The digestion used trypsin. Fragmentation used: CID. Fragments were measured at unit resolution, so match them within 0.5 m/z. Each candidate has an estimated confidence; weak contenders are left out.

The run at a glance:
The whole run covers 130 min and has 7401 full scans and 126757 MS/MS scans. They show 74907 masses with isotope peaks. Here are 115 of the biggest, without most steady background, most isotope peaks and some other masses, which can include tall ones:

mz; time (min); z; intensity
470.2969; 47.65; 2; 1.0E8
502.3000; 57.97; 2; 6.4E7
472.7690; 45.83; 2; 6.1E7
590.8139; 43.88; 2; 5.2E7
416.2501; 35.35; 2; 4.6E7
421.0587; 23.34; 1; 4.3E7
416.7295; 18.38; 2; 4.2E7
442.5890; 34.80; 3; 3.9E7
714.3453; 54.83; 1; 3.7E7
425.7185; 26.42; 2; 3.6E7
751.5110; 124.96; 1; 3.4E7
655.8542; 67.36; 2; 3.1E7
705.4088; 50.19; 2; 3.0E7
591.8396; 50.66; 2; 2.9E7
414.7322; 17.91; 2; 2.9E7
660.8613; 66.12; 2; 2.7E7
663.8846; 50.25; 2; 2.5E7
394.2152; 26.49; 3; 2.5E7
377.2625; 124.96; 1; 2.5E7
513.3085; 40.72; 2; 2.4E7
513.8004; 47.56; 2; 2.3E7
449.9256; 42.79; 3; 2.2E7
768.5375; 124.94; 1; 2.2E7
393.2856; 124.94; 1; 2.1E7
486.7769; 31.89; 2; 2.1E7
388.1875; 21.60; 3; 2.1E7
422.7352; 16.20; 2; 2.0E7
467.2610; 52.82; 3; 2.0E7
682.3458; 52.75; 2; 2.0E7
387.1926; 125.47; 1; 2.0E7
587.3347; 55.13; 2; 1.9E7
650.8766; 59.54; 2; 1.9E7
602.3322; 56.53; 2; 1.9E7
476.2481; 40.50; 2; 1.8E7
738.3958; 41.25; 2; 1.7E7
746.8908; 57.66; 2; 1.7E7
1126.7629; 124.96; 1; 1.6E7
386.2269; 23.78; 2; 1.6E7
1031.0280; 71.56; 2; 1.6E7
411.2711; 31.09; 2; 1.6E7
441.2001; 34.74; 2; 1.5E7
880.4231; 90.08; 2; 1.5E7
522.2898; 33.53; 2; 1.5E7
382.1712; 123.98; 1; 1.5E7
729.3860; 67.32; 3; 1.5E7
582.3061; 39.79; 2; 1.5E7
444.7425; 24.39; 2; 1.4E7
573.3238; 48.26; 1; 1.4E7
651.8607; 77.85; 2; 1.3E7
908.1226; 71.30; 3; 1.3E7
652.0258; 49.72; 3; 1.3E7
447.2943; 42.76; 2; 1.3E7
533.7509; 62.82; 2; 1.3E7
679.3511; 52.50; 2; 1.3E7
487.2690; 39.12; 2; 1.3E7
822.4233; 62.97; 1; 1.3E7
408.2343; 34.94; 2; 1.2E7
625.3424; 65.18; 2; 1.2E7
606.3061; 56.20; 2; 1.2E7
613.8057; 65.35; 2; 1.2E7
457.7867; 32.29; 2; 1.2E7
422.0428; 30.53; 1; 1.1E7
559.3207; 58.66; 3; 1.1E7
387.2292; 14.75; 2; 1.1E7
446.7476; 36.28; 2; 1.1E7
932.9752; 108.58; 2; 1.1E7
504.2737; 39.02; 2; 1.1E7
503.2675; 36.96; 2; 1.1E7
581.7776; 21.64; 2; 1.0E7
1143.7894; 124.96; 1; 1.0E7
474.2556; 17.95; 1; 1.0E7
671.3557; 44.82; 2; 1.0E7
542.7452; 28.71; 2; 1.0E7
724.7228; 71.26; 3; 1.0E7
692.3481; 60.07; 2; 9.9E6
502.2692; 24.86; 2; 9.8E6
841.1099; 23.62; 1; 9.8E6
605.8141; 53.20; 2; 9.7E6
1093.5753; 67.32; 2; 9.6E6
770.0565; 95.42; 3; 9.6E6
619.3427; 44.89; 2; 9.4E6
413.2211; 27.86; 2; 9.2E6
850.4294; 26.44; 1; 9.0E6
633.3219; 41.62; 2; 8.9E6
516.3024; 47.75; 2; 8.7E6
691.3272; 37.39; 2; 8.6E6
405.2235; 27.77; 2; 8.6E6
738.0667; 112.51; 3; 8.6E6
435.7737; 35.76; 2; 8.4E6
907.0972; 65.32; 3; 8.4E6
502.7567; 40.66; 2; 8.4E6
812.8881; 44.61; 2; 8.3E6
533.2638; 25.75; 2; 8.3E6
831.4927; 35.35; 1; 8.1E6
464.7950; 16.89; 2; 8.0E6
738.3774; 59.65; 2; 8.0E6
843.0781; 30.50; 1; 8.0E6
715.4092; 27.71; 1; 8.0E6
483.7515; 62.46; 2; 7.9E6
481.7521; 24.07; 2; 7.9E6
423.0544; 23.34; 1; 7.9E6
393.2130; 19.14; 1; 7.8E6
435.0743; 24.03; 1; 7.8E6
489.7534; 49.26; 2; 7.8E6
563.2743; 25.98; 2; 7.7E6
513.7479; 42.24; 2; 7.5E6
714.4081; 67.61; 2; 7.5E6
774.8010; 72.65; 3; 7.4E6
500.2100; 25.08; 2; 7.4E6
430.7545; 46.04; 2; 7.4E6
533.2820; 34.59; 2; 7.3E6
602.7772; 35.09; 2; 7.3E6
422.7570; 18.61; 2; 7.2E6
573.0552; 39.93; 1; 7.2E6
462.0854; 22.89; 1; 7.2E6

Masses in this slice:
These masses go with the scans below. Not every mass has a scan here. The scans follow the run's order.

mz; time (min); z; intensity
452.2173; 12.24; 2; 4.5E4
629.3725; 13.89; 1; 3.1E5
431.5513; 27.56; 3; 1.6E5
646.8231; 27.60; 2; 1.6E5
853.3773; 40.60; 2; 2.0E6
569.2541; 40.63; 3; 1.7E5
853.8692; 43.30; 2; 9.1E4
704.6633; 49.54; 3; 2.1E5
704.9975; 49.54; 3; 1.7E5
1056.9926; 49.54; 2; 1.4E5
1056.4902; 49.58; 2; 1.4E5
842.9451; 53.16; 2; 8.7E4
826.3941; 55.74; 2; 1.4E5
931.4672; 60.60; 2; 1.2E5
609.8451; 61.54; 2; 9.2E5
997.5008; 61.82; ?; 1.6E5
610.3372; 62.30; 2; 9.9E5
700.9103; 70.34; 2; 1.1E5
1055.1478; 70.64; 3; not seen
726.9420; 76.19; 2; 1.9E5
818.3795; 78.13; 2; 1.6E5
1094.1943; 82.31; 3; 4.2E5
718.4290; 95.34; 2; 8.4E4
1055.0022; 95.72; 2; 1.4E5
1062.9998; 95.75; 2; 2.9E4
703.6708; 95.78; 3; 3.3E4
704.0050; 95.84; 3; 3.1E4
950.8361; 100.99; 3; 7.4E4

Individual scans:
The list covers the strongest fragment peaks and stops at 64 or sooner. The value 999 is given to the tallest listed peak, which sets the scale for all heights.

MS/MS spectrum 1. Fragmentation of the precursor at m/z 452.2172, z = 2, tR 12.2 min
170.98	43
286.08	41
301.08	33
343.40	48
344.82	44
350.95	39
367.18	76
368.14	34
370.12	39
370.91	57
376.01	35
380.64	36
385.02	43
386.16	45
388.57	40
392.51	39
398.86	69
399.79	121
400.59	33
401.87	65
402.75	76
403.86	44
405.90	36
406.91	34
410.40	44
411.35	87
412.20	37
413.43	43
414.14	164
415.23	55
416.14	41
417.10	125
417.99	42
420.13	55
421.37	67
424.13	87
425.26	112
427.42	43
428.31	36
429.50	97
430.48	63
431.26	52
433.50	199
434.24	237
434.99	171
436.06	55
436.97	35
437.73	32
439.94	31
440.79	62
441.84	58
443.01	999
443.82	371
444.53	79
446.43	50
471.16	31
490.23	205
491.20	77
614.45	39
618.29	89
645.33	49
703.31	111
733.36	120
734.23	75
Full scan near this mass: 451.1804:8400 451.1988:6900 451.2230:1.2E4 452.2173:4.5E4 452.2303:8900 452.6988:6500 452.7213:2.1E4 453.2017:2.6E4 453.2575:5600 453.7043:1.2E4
Proposed sequence: GLDGAGGGGSR (very strong)
Labelled peaks: 490.23 = y6+; 618.29 = y8+; 733.36 = y9+; 286.08 = b3+; 414.14 = b5+; 471.16 = b6+; 443.01 = precursor-H2O++; 491.20 = y6+ iso1; 734.23 = y9+ iso1

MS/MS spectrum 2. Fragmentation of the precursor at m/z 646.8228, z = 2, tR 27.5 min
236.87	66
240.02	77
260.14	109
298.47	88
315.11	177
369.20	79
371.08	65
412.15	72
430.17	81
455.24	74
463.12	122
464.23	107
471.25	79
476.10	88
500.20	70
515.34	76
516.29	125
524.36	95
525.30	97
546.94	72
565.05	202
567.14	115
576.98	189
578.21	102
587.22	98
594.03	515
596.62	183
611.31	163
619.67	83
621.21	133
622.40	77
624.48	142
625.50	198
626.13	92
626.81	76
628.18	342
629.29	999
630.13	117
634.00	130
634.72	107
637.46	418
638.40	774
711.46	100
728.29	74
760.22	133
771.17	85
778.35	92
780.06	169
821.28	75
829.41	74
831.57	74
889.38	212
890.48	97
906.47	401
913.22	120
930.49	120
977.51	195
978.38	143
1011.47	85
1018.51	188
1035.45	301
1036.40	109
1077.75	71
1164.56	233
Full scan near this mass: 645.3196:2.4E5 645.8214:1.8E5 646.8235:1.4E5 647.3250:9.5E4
Proposed sequence: KEEELVTGMEK (very strong)
Labelled peaks: 464.23 = y4+; 906.47 = y8+; 1035.45 = y9+; 1164.56 = y10+; 516.29 = b4+; 629.29 = b5+; 315.11 = b5++; 728.29 = b6+; 829.41 = b7+; 889.38 = y8-NH3+; 1018.51 = y9-NH3+; 240.02 = b2-H2O+; 369.20 = b3-H2O+; 611.31 = b5-H2O+; 637.46 = precursor-H2O++; 630.13 = b5+ iso1; 890.48 = y8-NH3+ iso1; 1036.40 = y9+ iso1

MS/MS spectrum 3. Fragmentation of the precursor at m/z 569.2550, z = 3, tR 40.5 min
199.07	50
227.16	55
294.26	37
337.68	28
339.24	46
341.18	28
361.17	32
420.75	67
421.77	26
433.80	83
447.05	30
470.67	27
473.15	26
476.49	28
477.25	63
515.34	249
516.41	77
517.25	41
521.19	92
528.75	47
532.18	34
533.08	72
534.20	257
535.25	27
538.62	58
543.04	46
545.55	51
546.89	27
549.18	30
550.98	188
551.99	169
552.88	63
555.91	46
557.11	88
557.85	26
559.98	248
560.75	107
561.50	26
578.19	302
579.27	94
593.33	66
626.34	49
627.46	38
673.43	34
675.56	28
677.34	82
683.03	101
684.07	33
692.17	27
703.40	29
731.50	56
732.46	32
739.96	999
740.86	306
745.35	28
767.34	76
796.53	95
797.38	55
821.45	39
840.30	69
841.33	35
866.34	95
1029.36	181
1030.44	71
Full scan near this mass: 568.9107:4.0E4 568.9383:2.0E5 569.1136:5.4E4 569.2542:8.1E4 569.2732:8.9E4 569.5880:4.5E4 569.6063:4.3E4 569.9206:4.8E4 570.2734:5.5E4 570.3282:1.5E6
Proposed sequence: YSNSDTVVYVGC(+57.02)GER (very strong)
Labelled peaks: 361.17 = y3+; 521.19 = y4+; 578.19 = y5+; 677.34 = y6+; 840.30 = y7+; 420.75 = y7++; 767.34 = b7+; 866.34 = b8+; 433.80 = b8++; 1029.36 = b9+; 515.34 = b9++; 593.33 = b11++; 549.18 = b5-H2O+; 579.27 = y5+ iso1; 841.33 = y7+ iso1; 1030.44 = b9+ iso1

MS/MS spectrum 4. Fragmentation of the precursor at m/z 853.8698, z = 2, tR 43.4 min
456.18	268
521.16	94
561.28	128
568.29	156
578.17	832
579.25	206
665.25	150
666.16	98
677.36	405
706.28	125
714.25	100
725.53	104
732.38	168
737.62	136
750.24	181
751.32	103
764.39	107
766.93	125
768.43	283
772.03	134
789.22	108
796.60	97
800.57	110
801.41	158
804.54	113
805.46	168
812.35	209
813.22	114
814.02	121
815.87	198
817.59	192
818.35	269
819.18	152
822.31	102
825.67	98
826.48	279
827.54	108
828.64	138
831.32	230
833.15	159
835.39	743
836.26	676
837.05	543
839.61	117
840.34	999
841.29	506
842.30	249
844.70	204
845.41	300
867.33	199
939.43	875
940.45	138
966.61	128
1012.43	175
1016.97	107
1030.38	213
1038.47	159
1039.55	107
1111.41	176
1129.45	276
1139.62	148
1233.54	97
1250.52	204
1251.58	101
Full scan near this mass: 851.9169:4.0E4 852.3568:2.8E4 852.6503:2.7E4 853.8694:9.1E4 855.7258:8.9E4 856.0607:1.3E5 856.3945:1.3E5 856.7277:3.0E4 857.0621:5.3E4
Compared with scan 3, this peptide measures about 0.98 Da heavier. The peaks in common include that scan's y4+, y5+, y6+ and y7+.
Proposed sequence: YSN(+0.98)SDTVVYVGC(+57.02)GER (strong)
Labelled peaks: 521.16 = y4+; 578.17 = y5+; 677.36 = y6+; 840.34 = y7+; 939.43 = y8+; 1038.47 = y9+; 1139.62 = y10+; 568.29 = b5+; 867.33 = b8+; 1030.38 = b9+; 1129.45 = b10+; 822.31 = y7-H2O+; 750.24 = b7-H2O+; 1012.43 = b9-H2O+; 1111.41 = b10-H2O+; 579.25 = y5+ iso1; 751.32 = b7-H2O+ iso1; 841.29 = y7+ iso1; 940.45 = y8+ iso1; 1039.55 = y9+ iso1

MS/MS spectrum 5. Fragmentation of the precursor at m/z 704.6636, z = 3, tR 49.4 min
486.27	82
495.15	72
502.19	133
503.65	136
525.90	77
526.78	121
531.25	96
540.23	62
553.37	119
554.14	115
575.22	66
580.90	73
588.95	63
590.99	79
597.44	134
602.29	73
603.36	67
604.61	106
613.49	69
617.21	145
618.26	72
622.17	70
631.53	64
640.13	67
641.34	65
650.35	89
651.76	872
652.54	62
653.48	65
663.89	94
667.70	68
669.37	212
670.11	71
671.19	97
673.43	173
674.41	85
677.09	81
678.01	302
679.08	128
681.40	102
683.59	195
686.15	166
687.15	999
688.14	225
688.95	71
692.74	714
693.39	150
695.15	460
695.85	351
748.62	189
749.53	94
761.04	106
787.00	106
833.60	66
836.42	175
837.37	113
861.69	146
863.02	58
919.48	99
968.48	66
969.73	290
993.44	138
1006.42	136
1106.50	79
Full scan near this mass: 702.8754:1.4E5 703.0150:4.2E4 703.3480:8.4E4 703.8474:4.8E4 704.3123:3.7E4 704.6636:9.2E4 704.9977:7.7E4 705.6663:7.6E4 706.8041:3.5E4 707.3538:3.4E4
Proposed sequence: AAANTYC(+57.02)QLLSSQSDNNVR (strong)
Labelled peaks: 502.19 = y4+; 617.21 = y5+; 919.48 = y8+; 1006.42 = y9+; 503.65 = y9++; 761.04 = y13++; 993.44 = b9+; 1106.50 = b10+; 597.44 = b11++; 748.62 = b14++; 863.02 = b16++; 969.73 = b18++; 575.22 = b6-NH3+; 695.85 = b13-H2O++; 618.26 = y5+ iso1

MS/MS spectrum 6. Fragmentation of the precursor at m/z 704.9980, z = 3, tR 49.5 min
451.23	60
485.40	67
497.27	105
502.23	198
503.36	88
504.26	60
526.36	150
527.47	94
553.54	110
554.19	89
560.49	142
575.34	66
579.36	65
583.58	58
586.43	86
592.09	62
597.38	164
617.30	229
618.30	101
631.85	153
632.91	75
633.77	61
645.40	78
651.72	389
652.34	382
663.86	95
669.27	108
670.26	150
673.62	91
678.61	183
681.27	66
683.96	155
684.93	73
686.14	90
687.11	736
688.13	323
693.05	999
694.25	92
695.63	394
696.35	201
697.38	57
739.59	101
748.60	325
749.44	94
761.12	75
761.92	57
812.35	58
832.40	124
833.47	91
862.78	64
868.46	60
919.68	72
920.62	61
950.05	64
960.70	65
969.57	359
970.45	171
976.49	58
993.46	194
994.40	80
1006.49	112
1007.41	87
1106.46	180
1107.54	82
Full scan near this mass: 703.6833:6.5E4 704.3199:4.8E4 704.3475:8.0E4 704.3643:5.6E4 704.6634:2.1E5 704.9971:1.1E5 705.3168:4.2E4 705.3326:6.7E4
Proposed sequence: AAANTYC(+57.02)QLLSSQSDNNVR with an M+1 precursor (very strong)
Labelled peaks: 502.23 = y4+; 617.30 = y5+; 832.40 = y7+; 1006.49 = y9+; 560.49 = y10++; 950.05 = y16++; 993.46 = b9+; 497.27 = b9++; 1106.46 = b10+; 597.38 = b11++; 748.60 = b14++; 969.57 = b18++; 575.34 = b6-NH3+; 631.85 = b12-H2O++; 739.59 = b14-H2O++; 503.36 = y4+ iso1; 618.30 = y5+ iso1; 994.40 = b9+ iso1; 1007.41 = y9+ iso1; 1107.54 = b10+ iso1

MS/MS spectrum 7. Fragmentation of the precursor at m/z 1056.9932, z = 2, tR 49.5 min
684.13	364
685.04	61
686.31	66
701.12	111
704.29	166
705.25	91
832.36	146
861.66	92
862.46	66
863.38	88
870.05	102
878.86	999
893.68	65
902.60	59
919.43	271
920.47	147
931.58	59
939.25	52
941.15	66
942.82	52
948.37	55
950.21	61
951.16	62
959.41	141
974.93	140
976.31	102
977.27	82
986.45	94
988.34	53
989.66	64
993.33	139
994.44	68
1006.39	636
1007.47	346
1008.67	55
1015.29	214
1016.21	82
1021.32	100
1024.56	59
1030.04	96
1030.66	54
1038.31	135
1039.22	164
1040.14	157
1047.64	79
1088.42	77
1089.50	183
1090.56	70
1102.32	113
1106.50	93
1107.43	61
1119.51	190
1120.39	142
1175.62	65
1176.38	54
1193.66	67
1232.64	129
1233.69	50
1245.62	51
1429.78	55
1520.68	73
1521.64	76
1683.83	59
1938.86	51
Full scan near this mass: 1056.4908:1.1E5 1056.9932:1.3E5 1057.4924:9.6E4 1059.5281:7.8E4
Proposed sequence: AAANTYC(+57.02)QLLSSQSDNNVR with an M+1 precursor (very strong)
Labelled peaks: 704.29 = y6+; 832.36 = y7+; 919.43 = y8+; 1006.39 = y9+; 1119.51 = y10+; 1232.64 = y11+; 1520.68 = y13+; 1683.83 = y14+; 993.33 = b9+; 1106.50 = b10+; 1193.66 = b11+; 686.31 = y6-H2O+; 988.34 = y9-H2O+; 863.38 = b8-NH3+; 1088.42 = b10-H2O+; 1089.50 = b10-NH3+; 1175.62 = b11-H2O+; 1047.64 = precursor-H2O++; 705.25 = y6+ iso1; 920.47 = y8+ iso1; 994.44 = b9+ iso1; 1007.47 = y9+ iso1; 1090.56 = b10-NH3+ iso1; 1107.43 = b10+ iso1; 1120.39 = y10+ iso1; 1233.69 = y11+ iso1; 1521.64 = y13+ iso1

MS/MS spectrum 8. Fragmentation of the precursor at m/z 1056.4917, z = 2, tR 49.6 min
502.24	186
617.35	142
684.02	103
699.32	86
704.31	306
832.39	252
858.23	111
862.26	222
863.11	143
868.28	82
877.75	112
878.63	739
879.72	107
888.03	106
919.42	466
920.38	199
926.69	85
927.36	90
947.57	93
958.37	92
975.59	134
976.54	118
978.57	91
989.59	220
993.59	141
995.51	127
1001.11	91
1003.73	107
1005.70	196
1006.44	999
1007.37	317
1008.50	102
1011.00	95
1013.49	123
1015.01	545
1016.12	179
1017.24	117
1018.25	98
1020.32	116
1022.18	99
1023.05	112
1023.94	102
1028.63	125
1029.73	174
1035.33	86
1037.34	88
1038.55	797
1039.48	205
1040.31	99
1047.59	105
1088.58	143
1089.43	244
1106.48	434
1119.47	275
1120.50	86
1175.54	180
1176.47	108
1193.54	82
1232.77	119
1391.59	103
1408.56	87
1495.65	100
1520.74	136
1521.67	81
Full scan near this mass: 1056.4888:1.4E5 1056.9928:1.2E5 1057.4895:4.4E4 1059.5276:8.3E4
The same neutral mass as scan 5, in a different charge state and at about the same time. Recurring here: that scan's b10+, y4+, y5+, y8+ and y9+.
Proposed sequence: AAANTYC(+57.02)QLLSSQSDNNVR (very strong)
Labelled peaks: 502.24 = y4+; 617.35 = y5+; 704.31 = y6+; 832.39 = y7+; 919.42 = y8+; 1006.44 = y9+; 1119.47 = y10+; 1520.74 = y13+; 1106.48 = b10+; 1193.54 = b11+; 1408.56 = b13+; 1495.65 = b14+; 862.26 = b8-H2O+; 1088.58 = b10-H2O+; 1089.43 = b10-NH3+; 1175.54 = b11-H2O+; 1391.59 = b13-NH3+; 1047.59 = precursor-H2O++; 863.11 = b8-H2O+ iso1; 920.38 = y8+ iso1; 1007.37 = y9+ iso1; 1120.50 = y10+ iso1; 1176.47 = b11-H2O+ iso1; 1521.67 = y13+ iso1

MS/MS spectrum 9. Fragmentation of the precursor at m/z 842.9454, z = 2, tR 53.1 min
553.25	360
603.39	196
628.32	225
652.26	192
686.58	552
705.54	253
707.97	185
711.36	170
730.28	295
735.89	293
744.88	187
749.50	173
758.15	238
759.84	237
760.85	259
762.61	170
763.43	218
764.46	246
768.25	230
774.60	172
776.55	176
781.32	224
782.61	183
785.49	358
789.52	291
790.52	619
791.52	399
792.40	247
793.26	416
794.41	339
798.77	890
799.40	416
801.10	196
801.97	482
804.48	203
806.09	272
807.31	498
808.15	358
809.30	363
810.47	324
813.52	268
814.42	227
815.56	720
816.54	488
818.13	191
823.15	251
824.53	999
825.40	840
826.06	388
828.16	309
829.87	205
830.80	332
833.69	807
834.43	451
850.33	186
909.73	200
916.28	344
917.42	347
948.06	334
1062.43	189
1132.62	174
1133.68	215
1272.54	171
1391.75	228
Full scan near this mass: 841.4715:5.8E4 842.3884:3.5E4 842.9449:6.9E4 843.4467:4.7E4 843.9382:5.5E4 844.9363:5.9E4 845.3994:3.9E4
Proposed sequence: DVVVQNLHQVC(+57.02)VFK (very strong)
Labelled peaks: 553.25 = y4+; 652.26 = y5+; 917.42 = y7+; 1272.54 = y10+; 686.58 = y11++; 735.89 = y12++; 785.49 = y13++; 768.25 = b7+; 1132.62 = b10+; 1391.75 = b12+; 763.43 = y6-NH3+; 833.69 = precursor-H2O++

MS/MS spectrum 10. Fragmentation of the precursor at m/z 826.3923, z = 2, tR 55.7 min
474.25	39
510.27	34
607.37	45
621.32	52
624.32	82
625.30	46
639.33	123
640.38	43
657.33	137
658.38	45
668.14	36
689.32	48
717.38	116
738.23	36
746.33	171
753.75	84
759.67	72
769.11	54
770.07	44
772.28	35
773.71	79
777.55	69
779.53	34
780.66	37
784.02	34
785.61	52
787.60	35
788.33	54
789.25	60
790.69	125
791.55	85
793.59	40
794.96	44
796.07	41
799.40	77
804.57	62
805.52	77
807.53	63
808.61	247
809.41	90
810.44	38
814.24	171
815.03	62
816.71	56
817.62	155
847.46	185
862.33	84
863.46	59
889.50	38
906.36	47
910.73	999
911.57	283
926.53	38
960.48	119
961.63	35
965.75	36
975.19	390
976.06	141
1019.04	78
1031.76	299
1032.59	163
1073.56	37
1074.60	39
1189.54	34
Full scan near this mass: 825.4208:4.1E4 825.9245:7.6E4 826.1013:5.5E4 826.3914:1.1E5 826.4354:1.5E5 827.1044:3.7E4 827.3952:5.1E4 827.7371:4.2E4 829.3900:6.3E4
Proposed sequence: MSNMDLLTGSQGEIR (very strong)
Labelled peaks: 474.25 = y4+; 689.32 = y6+; 746.33 = y7+; 847.46 = y8+; 960.48 = y9+; 1073.56 = y10+; 717.38 = y13++; 805.52 = b7+; 906.36 = b8+; 788.33 = b7-NH3+; 889.50 = b8-NH3+; 817.62 = precursor-H2O++; 961.63 = y9+ iso1

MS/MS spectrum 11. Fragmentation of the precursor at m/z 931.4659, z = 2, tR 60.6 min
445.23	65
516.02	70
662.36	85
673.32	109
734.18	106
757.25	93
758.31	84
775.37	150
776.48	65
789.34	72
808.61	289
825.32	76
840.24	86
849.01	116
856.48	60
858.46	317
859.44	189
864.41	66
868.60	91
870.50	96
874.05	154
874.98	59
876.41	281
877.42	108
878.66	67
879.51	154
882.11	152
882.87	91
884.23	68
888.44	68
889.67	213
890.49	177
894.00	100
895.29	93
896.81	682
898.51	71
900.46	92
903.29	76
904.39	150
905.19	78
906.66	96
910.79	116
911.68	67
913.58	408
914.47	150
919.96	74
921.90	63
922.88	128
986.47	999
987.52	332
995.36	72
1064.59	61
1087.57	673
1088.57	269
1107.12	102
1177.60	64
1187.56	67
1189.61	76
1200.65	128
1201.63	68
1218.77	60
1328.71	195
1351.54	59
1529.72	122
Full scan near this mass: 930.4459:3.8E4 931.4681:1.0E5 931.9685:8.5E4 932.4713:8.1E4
Proposed sequence: EGEFAQLTPTDQVLASR (strong)
Labelled peaks: 673.32 = y6+; 986.47 = y9+; 1087.57 = y10+; 1200.65 = y11+; 1328.71 = y12+; 662.36 = b6+; 775.37 = b7+; 876.41 = b8+; 1189.61 = b11+; 1529.72 = b14+; 757.25 = b7-H2O+; 776.48 = b7+ iso1; 877.42 = b8+ iso1; 987.52 = y9+ iso1; 1088.57 = y10+ iso1; 1201.63 = y11+ iso1

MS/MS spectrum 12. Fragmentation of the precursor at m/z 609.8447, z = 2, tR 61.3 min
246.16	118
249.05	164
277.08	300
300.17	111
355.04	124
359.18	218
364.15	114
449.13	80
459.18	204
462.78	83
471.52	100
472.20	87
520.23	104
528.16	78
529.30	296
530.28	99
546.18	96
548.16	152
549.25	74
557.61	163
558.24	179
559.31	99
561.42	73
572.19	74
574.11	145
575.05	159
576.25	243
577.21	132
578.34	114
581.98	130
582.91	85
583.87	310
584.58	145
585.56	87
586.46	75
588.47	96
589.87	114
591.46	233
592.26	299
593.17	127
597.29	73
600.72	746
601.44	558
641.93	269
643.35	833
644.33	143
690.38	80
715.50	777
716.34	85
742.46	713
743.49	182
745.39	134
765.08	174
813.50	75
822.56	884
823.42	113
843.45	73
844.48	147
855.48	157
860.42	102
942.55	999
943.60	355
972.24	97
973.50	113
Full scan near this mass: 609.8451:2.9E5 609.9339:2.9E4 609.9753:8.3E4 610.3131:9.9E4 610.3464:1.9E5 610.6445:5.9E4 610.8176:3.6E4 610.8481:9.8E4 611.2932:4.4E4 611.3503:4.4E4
Proposed sequence: FESLVNGLIAR (very strong)
Labelled peaks: 246.16 = y2+; 359.18 = y3+; 472.20 = y4+; 529.30 = y5+; 643.35 = y6+; 742.46 = y7+; 855.48 = y8+; 942.55 = y9+; 277.08 = b2+; 364.15 = b3+; 576.25 = b5+; 690.38 = b6+; 860.42 = b8+; 973.50 = b9+; 459.18 = b4-H2O+; 558.24 = b5-H2O+; 843.45 = b8-NH3+; 249.05 = a2+; 449.13 = a4+; 600.72 = precursor-H2O++; 530.28 = y5+ iso1; 644.33 = y6+ iso1; 743.49 = y7+ iso1; 943.60 = y9+ iso1

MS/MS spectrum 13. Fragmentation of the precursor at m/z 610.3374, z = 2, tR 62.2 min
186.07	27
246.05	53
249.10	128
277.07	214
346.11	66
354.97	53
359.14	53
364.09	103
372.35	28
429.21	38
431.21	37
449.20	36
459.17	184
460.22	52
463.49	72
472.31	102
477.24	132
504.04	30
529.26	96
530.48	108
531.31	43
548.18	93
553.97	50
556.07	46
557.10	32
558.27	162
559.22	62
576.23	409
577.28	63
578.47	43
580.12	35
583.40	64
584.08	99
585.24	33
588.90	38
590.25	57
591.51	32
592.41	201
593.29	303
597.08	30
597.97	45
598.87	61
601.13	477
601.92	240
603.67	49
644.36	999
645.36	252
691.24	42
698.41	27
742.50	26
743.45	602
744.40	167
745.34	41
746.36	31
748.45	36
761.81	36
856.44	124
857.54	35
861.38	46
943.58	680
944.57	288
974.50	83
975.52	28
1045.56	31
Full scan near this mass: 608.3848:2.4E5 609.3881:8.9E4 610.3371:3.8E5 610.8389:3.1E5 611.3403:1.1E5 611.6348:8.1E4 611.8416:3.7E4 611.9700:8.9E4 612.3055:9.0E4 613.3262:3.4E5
Relative to scan 12, this peptide measures about 0.99 Da heavier. The peaks in common include that scan's b2+, b3+, b5+, y2+, y3+, y4+ and y5+.
Proposed sequence: FESLVN(+0.98)GLIAR (very strong)
Labelled peaks: 246.05 = y2+; 359.14 = y3+; 472.31 = y4+; 529.26 = y5+; 644.36 = y6+; 743.45 = y7+; 372.35 = y7++; 856.44 = y8+; 943.58 = y9+; 277.07 = b2+; 364.09 = b3+; 477.24 = b4+; 576.23 = b5+; 691.24 = b6+; 748.45 = b7+; 861.38 = b8+; 974.50 = b9+; 1045.56 = b10+; 346.11 = b3-H2O+; 459.17 = b4-H2O+; 558.27 = b5-H2O+; 249.10 = a2+; 449.20 = a4+; 601.13 = precursor-H2O++; 559.22 = b5-H2O+ iso1; 577.28 = b5+ iso1; 645.36 = y6+ iso1; 744.40 = y7+ iso1; 857.54 = y8+ iso1; 944.57 = y9+ iso1; 975.52 = b9+ iso1

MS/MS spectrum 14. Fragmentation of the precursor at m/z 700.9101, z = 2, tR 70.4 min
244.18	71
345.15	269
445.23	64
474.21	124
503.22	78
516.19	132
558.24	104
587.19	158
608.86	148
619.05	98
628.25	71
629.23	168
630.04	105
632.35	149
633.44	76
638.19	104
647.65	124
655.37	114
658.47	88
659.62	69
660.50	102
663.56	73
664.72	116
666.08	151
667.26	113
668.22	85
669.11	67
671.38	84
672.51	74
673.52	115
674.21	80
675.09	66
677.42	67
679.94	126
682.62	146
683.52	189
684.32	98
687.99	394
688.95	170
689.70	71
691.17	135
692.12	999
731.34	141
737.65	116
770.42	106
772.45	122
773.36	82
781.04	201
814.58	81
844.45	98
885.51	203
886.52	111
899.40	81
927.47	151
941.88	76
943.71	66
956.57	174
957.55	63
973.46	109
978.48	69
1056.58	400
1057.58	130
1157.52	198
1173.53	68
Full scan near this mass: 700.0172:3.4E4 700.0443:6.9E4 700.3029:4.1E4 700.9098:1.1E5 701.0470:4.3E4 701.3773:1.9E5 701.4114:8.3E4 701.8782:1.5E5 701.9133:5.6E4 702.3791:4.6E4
Proposed sequence: ALFIALNAIETPK (very strong)
Labelled peaks: 244.18 = y2+; 345.15 = y3+; 474.21 = y4+; 587.19 = y5+; 658.47 = y6+; 772.45 = y7+; 885.51 = y8+; 956.57 = y9+; 608.86 = y11++; 445.23 = b4+; 516.19 = b5+; 629.23 = b6+; 814.58 = b8+; 927.47 = b9+; 1056.58 = b10+; 1157.52 = b11+; 692.12 = precursor-H2O++; 886.52 = y8+ iso1; 957.55 = y9+ iso1; 1057.58 = b10+ iso1

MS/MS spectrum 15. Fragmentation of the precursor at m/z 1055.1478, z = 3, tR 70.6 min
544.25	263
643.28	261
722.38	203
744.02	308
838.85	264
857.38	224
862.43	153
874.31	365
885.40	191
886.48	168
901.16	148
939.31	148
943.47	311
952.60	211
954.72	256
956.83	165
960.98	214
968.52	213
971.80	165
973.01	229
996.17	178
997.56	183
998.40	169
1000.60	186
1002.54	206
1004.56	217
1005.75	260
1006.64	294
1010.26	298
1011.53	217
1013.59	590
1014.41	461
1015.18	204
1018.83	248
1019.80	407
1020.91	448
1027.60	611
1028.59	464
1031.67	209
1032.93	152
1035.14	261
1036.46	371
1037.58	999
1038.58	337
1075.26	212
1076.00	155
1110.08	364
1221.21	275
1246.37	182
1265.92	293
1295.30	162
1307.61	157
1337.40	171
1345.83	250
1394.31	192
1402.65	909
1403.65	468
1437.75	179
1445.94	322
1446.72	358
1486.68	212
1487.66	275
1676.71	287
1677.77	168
Proposed sequence: RYPNAEIVWC(+57.02)QEEPMNMGAYSYISPR with an M+2 precursor (weak); else RYPNAEIVWC(+57.02)Q(+0.98)EEPMNMGAYSYISPR with an M+1 precursor (very weak); else RYPN(+0.98)AEIVWC(+57.02)QEEPMNMGAYSYISPR with an M+1 precursor (very weak); else RYPNAEIVWC(+57.02)QEEPMN(+0.98)MGAYSYISPR with an M+1 precursor (very weak)
Deamidation and a 13C precursor both add about 1 Da.
Labelled peaks (first sequence): 722.38 = y6+; 885.40 = y7+; 1013.59 = y9+; 1486.68 = y13+; 744.02 = y13++; 1110.08 = y18++; 943.47 = b8+; 838.85 = b13++; 952.60 = b15++; 1075.26 = b17++; 1345.83 = b22++; 1445.94 = b24++; 1000.60 = b16-H2O++; 1014.41 = y9+ iso1

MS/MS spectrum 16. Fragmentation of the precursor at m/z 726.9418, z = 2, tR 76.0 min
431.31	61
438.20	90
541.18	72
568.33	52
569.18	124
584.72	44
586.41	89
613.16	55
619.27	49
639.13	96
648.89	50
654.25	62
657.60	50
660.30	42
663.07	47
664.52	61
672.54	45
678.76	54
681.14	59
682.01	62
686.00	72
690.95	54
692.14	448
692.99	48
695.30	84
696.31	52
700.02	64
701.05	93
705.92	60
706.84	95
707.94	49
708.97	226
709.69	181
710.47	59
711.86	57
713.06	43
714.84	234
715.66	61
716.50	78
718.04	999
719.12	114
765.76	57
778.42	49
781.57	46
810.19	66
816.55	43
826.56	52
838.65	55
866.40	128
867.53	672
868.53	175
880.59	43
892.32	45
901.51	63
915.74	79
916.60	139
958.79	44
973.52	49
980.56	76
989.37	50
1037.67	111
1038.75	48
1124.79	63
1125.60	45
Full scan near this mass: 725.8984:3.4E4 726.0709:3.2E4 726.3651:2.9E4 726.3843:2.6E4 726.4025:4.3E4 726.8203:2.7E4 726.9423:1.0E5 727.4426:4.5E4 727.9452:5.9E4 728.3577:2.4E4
Proposed sequence: QSLSGIPLLILGNK (very strong)
Labelled peaks: 431.31 = y4+; 657.60 = y6+; 867.53 = y8+; 980.56 = y9+; 1037.67 = y10+; 1124.79 = y11+; 586.41 = b6+; 568.33 = b6-H2O+; 569.18 = b6-NH3+; 778.42 = b8-H2O+; 718.04 = precursor-H2O++; 868.53 = y8+ iso1; 1038.75 = y10+ iso1; 1125.60 = y11+ iso1

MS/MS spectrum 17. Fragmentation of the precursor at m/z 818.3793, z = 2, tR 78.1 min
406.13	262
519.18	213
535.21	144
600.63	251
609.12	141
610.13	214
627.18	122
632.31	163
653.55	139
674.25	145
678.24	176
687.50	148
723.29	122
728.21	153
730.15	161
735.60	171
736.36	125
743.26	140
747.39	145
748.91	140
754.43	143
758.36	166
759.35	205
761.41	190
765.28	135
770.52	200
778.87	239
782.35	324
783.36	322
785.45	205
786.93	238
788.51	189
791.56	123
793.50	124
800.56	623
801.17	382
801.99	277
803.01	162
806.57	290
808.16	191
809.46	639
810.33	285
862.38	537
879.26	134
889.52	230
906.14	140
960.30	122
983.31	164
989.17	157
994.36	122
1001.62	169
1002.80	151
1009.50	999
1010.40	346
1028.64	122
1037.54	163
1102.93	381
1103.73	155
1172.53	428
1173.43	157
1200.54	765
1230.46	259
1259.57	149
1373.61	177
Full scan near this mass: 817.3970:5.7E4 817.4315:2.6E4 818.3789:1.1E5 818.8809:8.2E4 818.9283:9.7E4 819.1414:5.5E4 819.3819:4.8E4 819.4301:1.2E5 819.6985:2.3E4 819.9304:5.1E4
Proposed sequence: FDNSYFTELLSGDK (very strong)
Labelled peaks: 406.13 = y4+; 519.18 = y5+; 632.31 = y6+; 761.41 = y7+; 862.38 = y8+; 1009.50 = y9+; 1172.53 = y10+; 1259.57 = y11+; 1373.61 = y12+; 687.50 = y12++; 627.18 = b5+; 1230.46 = b10+; 609.12 = b5-H2O+; 610.13 = b5-NH3+; 809.46 = precursor-H2O++; 1010.40 = y9+ iso1; 1173.43 = y10+ iso1

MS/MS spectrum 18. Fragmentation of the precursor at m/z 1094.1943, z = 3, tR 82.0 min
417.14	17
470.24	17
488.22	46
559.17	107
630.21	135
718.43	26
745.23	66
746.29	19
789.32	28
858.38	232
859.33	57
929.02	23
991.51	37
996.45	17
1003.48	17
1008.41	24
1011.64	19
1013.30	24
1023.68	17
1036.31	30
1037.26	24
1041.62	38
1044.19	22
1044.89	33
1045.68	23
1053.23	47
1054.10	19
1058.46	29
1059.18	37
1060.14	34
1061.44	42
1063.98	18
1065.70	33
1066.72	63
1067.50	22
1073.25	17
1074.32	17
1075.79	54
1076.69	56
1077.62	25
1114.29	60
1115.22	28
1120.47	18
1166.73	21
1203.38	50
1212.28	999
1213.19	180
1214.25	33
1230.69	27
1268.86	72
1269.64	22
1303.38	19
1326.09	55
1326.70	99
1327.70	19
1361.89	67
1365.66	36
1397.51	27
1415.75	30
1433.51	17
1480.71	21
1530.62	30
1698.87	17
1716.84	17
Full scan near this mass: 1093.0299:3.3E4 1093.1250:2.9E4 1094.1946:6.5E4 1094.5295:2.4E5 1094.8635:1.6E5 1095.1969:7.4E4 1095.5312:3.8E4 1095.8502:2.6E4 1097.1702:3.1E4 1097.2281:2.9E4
Proposed sequence: (+42.01)-STDAAAADIPVPQVEATADPVVETTADAAAGDAK (strong)
Labelled peaks: 718.43 = y8+; 789.32 = y9+; 991.51 = y11+; 1120.47 = y12+; 1415.75 = y15+; 1530.62 = y16+; 1065.70 = y22++; 1114.29 = y23++; 1212.28 = y25++; 1268.86 = y26++; 1326.09 = y27++; 1361.89 = y28++; 417.14 = b4+; 488.22 = b5+; 559.17 = b6+; 630.21 = b7+; 745.23 = b8+; 858.38 = b9+; 746.29 = b8+ iso1; 859.33 = b9+ iso1

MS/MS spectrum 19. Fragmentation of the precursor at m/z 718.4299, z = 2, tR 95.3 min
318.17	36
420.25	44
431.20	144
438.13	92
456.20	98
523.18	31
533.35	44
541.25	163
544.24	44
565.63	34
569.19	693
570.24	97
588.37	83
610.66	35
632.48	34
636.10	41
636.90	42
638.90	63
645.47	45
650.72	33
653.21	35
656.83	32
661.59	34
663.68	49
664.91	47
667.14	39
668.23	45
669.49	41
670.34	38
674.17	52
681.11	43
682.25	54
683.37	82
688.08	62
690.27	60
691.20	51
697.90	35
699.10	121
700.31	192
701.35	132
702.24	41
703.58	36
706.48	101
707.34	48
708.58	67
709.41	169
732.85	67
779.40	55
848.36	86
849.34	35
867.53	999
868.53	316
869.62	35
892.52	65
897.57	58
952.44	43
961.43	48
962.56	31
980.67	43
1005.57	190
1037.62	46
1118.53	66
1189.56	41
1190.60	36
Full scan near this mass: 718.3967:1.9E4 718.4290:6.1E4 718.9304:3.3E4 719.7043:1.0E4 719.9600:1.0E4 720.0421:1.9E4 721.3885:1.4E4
Against scan 16, the neutral mass is about 17.02 Da lighter. Shared peaks include scan 16's y4+, y8+, y9+ and y10+. Moved by the same mass: that scan's b6+ to 569.19.
Proposed sequence: (-17.03)-QSLSGIPLLILGNK (very strong)
Labelled peaks: 318.17 = y3+; 431.20 = y4+; 544.24 = y5+; 867.53 = y8+; 980.67 = y9+; 1037.62 = y10+; 456.20 = b5+; 569.19 = b6+; 779.40 = b8+; 892.52 = b9+; 1005.57 = b10+; 438.13 = b5-H2O+; 541.25 = a6+; 709.41 = precursor-H2O++; 570.24 = b6+ iso1; 868.53 = y8+ iso1

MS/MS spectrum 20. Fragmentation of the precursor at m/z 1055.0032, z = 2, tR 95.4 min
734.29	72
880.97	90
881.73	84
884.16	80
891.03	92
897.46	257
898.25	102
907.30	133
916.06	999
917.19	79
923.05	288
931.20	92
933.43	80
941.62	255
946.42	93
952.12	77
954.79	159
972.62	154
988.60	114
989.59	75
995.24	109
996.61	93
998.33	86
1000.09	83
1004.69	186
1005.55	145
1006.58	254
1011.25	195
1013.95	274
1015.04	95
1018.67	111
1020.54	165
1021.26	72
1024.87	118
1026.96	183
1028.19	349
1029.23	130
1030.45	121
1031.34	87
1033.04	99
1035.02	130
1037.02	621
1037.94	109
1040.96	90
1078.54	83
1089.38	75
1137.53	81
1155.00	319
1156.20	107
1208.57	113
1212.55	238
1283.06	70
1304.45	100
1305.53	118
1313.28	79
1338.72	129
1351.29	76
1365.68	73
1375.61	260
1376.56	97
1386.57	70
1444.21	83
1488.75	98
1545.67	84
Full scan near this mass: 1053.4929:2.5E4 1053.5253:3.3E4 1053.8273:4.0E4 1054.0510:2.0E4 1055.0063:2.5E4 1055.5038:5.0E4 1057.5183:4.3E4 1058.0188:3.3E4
Proposed sequence: YDPSTGIYGMDFFVVLER (strong)
Labelled peaks: 1212.55 = y10+; 1375.61 = y11+; 1488.75 = y12+; 1545.67 = y13+; 916.06 = y16++; 734.29 = b7+; 897.46 = b8+; 1006.58 = y8-H2O+; 1376.56 = y11+ iso1

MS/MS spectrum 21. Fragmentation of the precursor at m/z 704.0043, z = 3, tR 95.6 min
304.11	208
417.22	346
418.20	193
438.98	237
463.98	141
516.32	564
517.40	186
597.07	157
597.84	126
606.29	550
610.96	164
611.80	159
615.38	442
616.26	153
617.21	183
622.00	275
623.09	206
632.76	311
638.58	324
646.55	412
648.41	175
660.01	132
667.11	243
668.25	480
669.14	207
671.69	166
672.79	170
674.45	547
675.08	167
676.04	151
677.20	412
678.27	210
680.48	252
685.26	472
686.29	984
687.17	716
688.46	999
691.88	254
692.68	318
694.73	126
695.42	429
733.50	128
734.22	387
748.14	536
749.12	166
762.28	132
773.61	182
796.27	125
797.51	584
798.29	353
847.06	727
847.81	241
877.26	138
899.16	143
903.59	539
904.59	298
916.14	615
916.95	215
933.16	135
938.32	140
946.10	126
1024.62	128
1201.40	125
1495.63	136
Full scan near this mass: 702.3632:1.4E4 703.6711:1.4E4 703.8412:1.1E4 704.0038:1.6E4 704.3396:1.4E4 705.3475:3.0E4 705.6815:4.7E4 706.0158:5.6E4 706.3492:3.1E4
Proposed sequence: YDPSTGIYGMDFFVVLER with an M+1 precursor (very strong)
Labelled peaks: 304.11 = y2+; 417.22 = y3+; 516.32 = y4+; 615.38 = y5+; 762.28 = y6+; 1024.62 = y8+; 688.46 = y11++; 773.61 = y13++; 916.14 = y16++; 734.22 = b7+; 674.45 = b12++; 748.14 = b13++; 797.51 = b14++; 847.06 = b15++; 903.59 = b16++; 517.40 = y4+ iso1; 616.26 = y5+ iso1

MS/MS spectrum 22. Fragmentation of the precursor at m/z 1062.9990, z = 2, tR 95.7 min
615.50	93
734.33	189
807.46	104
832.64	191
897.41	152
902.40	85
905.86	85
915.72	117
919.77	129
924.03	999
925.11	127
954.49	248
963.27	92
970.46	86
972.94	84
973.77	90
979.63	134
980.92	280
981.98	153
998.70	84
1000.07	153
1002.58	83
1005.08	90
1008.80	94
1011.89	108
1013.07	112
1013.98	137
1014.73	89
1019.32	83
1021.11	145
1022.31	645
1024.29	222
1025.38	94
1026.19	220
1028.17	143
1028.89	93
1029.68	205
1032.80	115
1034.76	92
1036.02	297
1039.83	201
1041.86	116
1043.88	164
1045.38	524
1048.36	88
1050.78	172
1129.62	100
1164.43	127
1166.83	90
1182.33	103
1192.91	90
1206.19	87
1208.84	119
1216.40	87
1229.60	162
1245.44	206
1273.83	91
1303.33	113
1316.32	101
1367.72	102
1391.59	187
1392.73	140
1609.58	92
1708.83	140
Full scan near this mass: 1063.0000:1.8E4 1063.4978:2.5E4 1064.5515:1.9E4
Relative to scan 20, the neutral mass is about 15.99 Da heavier. Recurring here: scan 20's b7+ and b8+. Shifted by that mass, divided by the ion's charge: that scan's y11+ to 1391.59, y16++ to 924.03.
Proposed sequence: YDPSTGIYGM(+15.99)DFFVVLER (weak); else YDPSTGIYGMDFYVVLER (weak)
Different peptides fit this precursor.
Labelled peaks (first sequence): 615.50 = y5+; 1391.59 = y11+; 924.03 = y16++; 734.33 = b7+; 897.41 = b8+; 954.49 = b9+; 1216.40 = b11+; 1609.58 = b14+; 1708.83 = b15+; 1392.73 = y11+ iso1

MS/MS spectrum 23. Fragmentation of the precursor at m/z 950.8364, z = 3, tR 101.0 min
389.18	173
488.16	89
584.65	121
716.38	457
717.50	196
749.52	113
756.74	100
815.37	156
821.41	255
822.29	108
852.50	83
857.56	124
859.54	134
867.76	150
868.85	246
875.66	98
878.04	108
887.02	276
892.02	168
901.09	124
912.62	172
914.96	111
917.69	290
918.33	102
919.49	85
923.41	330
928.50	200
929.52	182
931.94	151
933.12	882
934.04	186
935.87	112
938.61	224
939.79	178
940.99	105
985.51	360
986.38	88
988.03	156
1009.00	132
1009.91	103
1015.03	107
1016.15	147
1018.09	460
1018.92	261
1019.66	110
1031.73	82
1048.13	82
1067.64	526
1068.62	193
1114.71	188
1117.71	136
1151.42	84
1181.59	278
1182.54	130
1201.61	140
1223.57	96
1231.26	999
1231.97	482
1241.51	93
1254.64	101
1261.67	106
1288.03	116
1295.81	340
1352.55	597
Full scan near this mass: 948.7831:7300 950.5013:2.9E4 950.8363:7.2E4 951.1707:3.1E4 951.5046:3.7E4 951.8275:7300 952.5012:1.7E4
Proposed sequence: HQSAAVQVPIGLEEEFEGLVDLVELK with an M+1 precursor (very strong)
Labelled peaks: 389.18 = y3+; 488.16 = y4+; 716.38 = y6+; 815.37 = y7+; 928.50 = y8+; 985.51 = y9+; 1114.71 = y10+; 1261.67 = y11+; 1015.03 = y18++; 821.41 = b8+; 1201.61 = b12+; 868.85 = b16++; 933.12 = b17++; 1018.09 = b19++; 1067.64 = b20++; 1181.59 = b22++; 1231.26 = b23++; 1295.81 = b24++; 1352.55 = b25++; 859.54 = b16-H2O++; 1009.00 = b19-H2O++; 717.50 = y6+ iso1; 822.29 = b8+ iso1; 986.38 = y9+ iso1

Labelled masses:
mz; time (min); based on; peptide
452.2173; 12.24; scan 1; GLDGAGGGGSR
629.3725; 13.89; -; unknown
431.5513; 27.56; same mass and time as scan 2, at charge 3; KEEELVTGMEK
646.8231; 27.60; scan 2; KEEELVTGMEK
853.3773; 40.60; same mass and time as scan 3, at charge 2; YSNSDTVVYVGC(+57.02)GER
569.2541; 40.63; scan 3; YSNSDTVVYVGC(+57.02)GER
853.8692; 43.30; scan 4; YSN(+0.98)SDTVVYVGC(+57.02)GER
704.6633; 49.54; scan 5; AAANTYC(+57.02)QLLSSQSDNNVR
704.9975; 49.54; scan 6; AAANTYC(+57.02)QLLSSQSDNNVR with an M+1 precursor
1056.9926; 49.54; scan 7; AAANTYC(+57.02)QLLSSQSDNNVR with an M+1 precursor
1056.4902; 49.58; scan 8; AAANTYC(+57.02)QLLSSQSDNNVR
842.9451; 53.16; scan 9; DVVVQNLHQVC(+57.02)VFK
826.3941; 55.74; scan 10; MSNMDLLTGSQGEIR
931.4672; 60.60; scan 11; EGEFAQLTPTDQVLASR
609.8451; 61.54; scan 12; FESLVNGLIAR
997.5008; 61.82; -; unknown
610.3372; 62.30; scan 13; FESLVN(+0.98)GLIAR
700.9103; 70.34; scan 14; ALFIALNAIETPK
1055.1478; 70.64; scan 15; RYPNAEIVWC(+57.02)QEEPMNMGAYSYISPR with an M+2 precursor (uncertain)
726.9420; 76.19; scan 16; QSLSGIPLLILGNK
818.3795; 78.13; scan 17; FDNSYFTELLSGDK
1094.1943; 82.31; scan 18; (+42.01)-STDAAAADIPVPQVEATADPVVETTADAAAGDAK
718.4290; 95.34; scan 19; (-17.03)-QSLSGIPLLILGNK
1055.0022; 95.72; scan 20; YDPSTGIYGMDFFVVLER
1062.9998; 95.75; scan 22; YDPSTGIYGM(+15.99)DFFVVLER (uncertain)
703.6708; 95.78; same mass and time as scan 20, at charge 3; YDPSTGIYGMDFFVVLER
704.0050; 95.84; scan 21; YDPSTGIYGMDFFVVLER with an M+1 precursor
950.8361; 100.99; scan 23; HQSAAVQVPIGLEEEFEGLVDLVELK with an M+1 precursor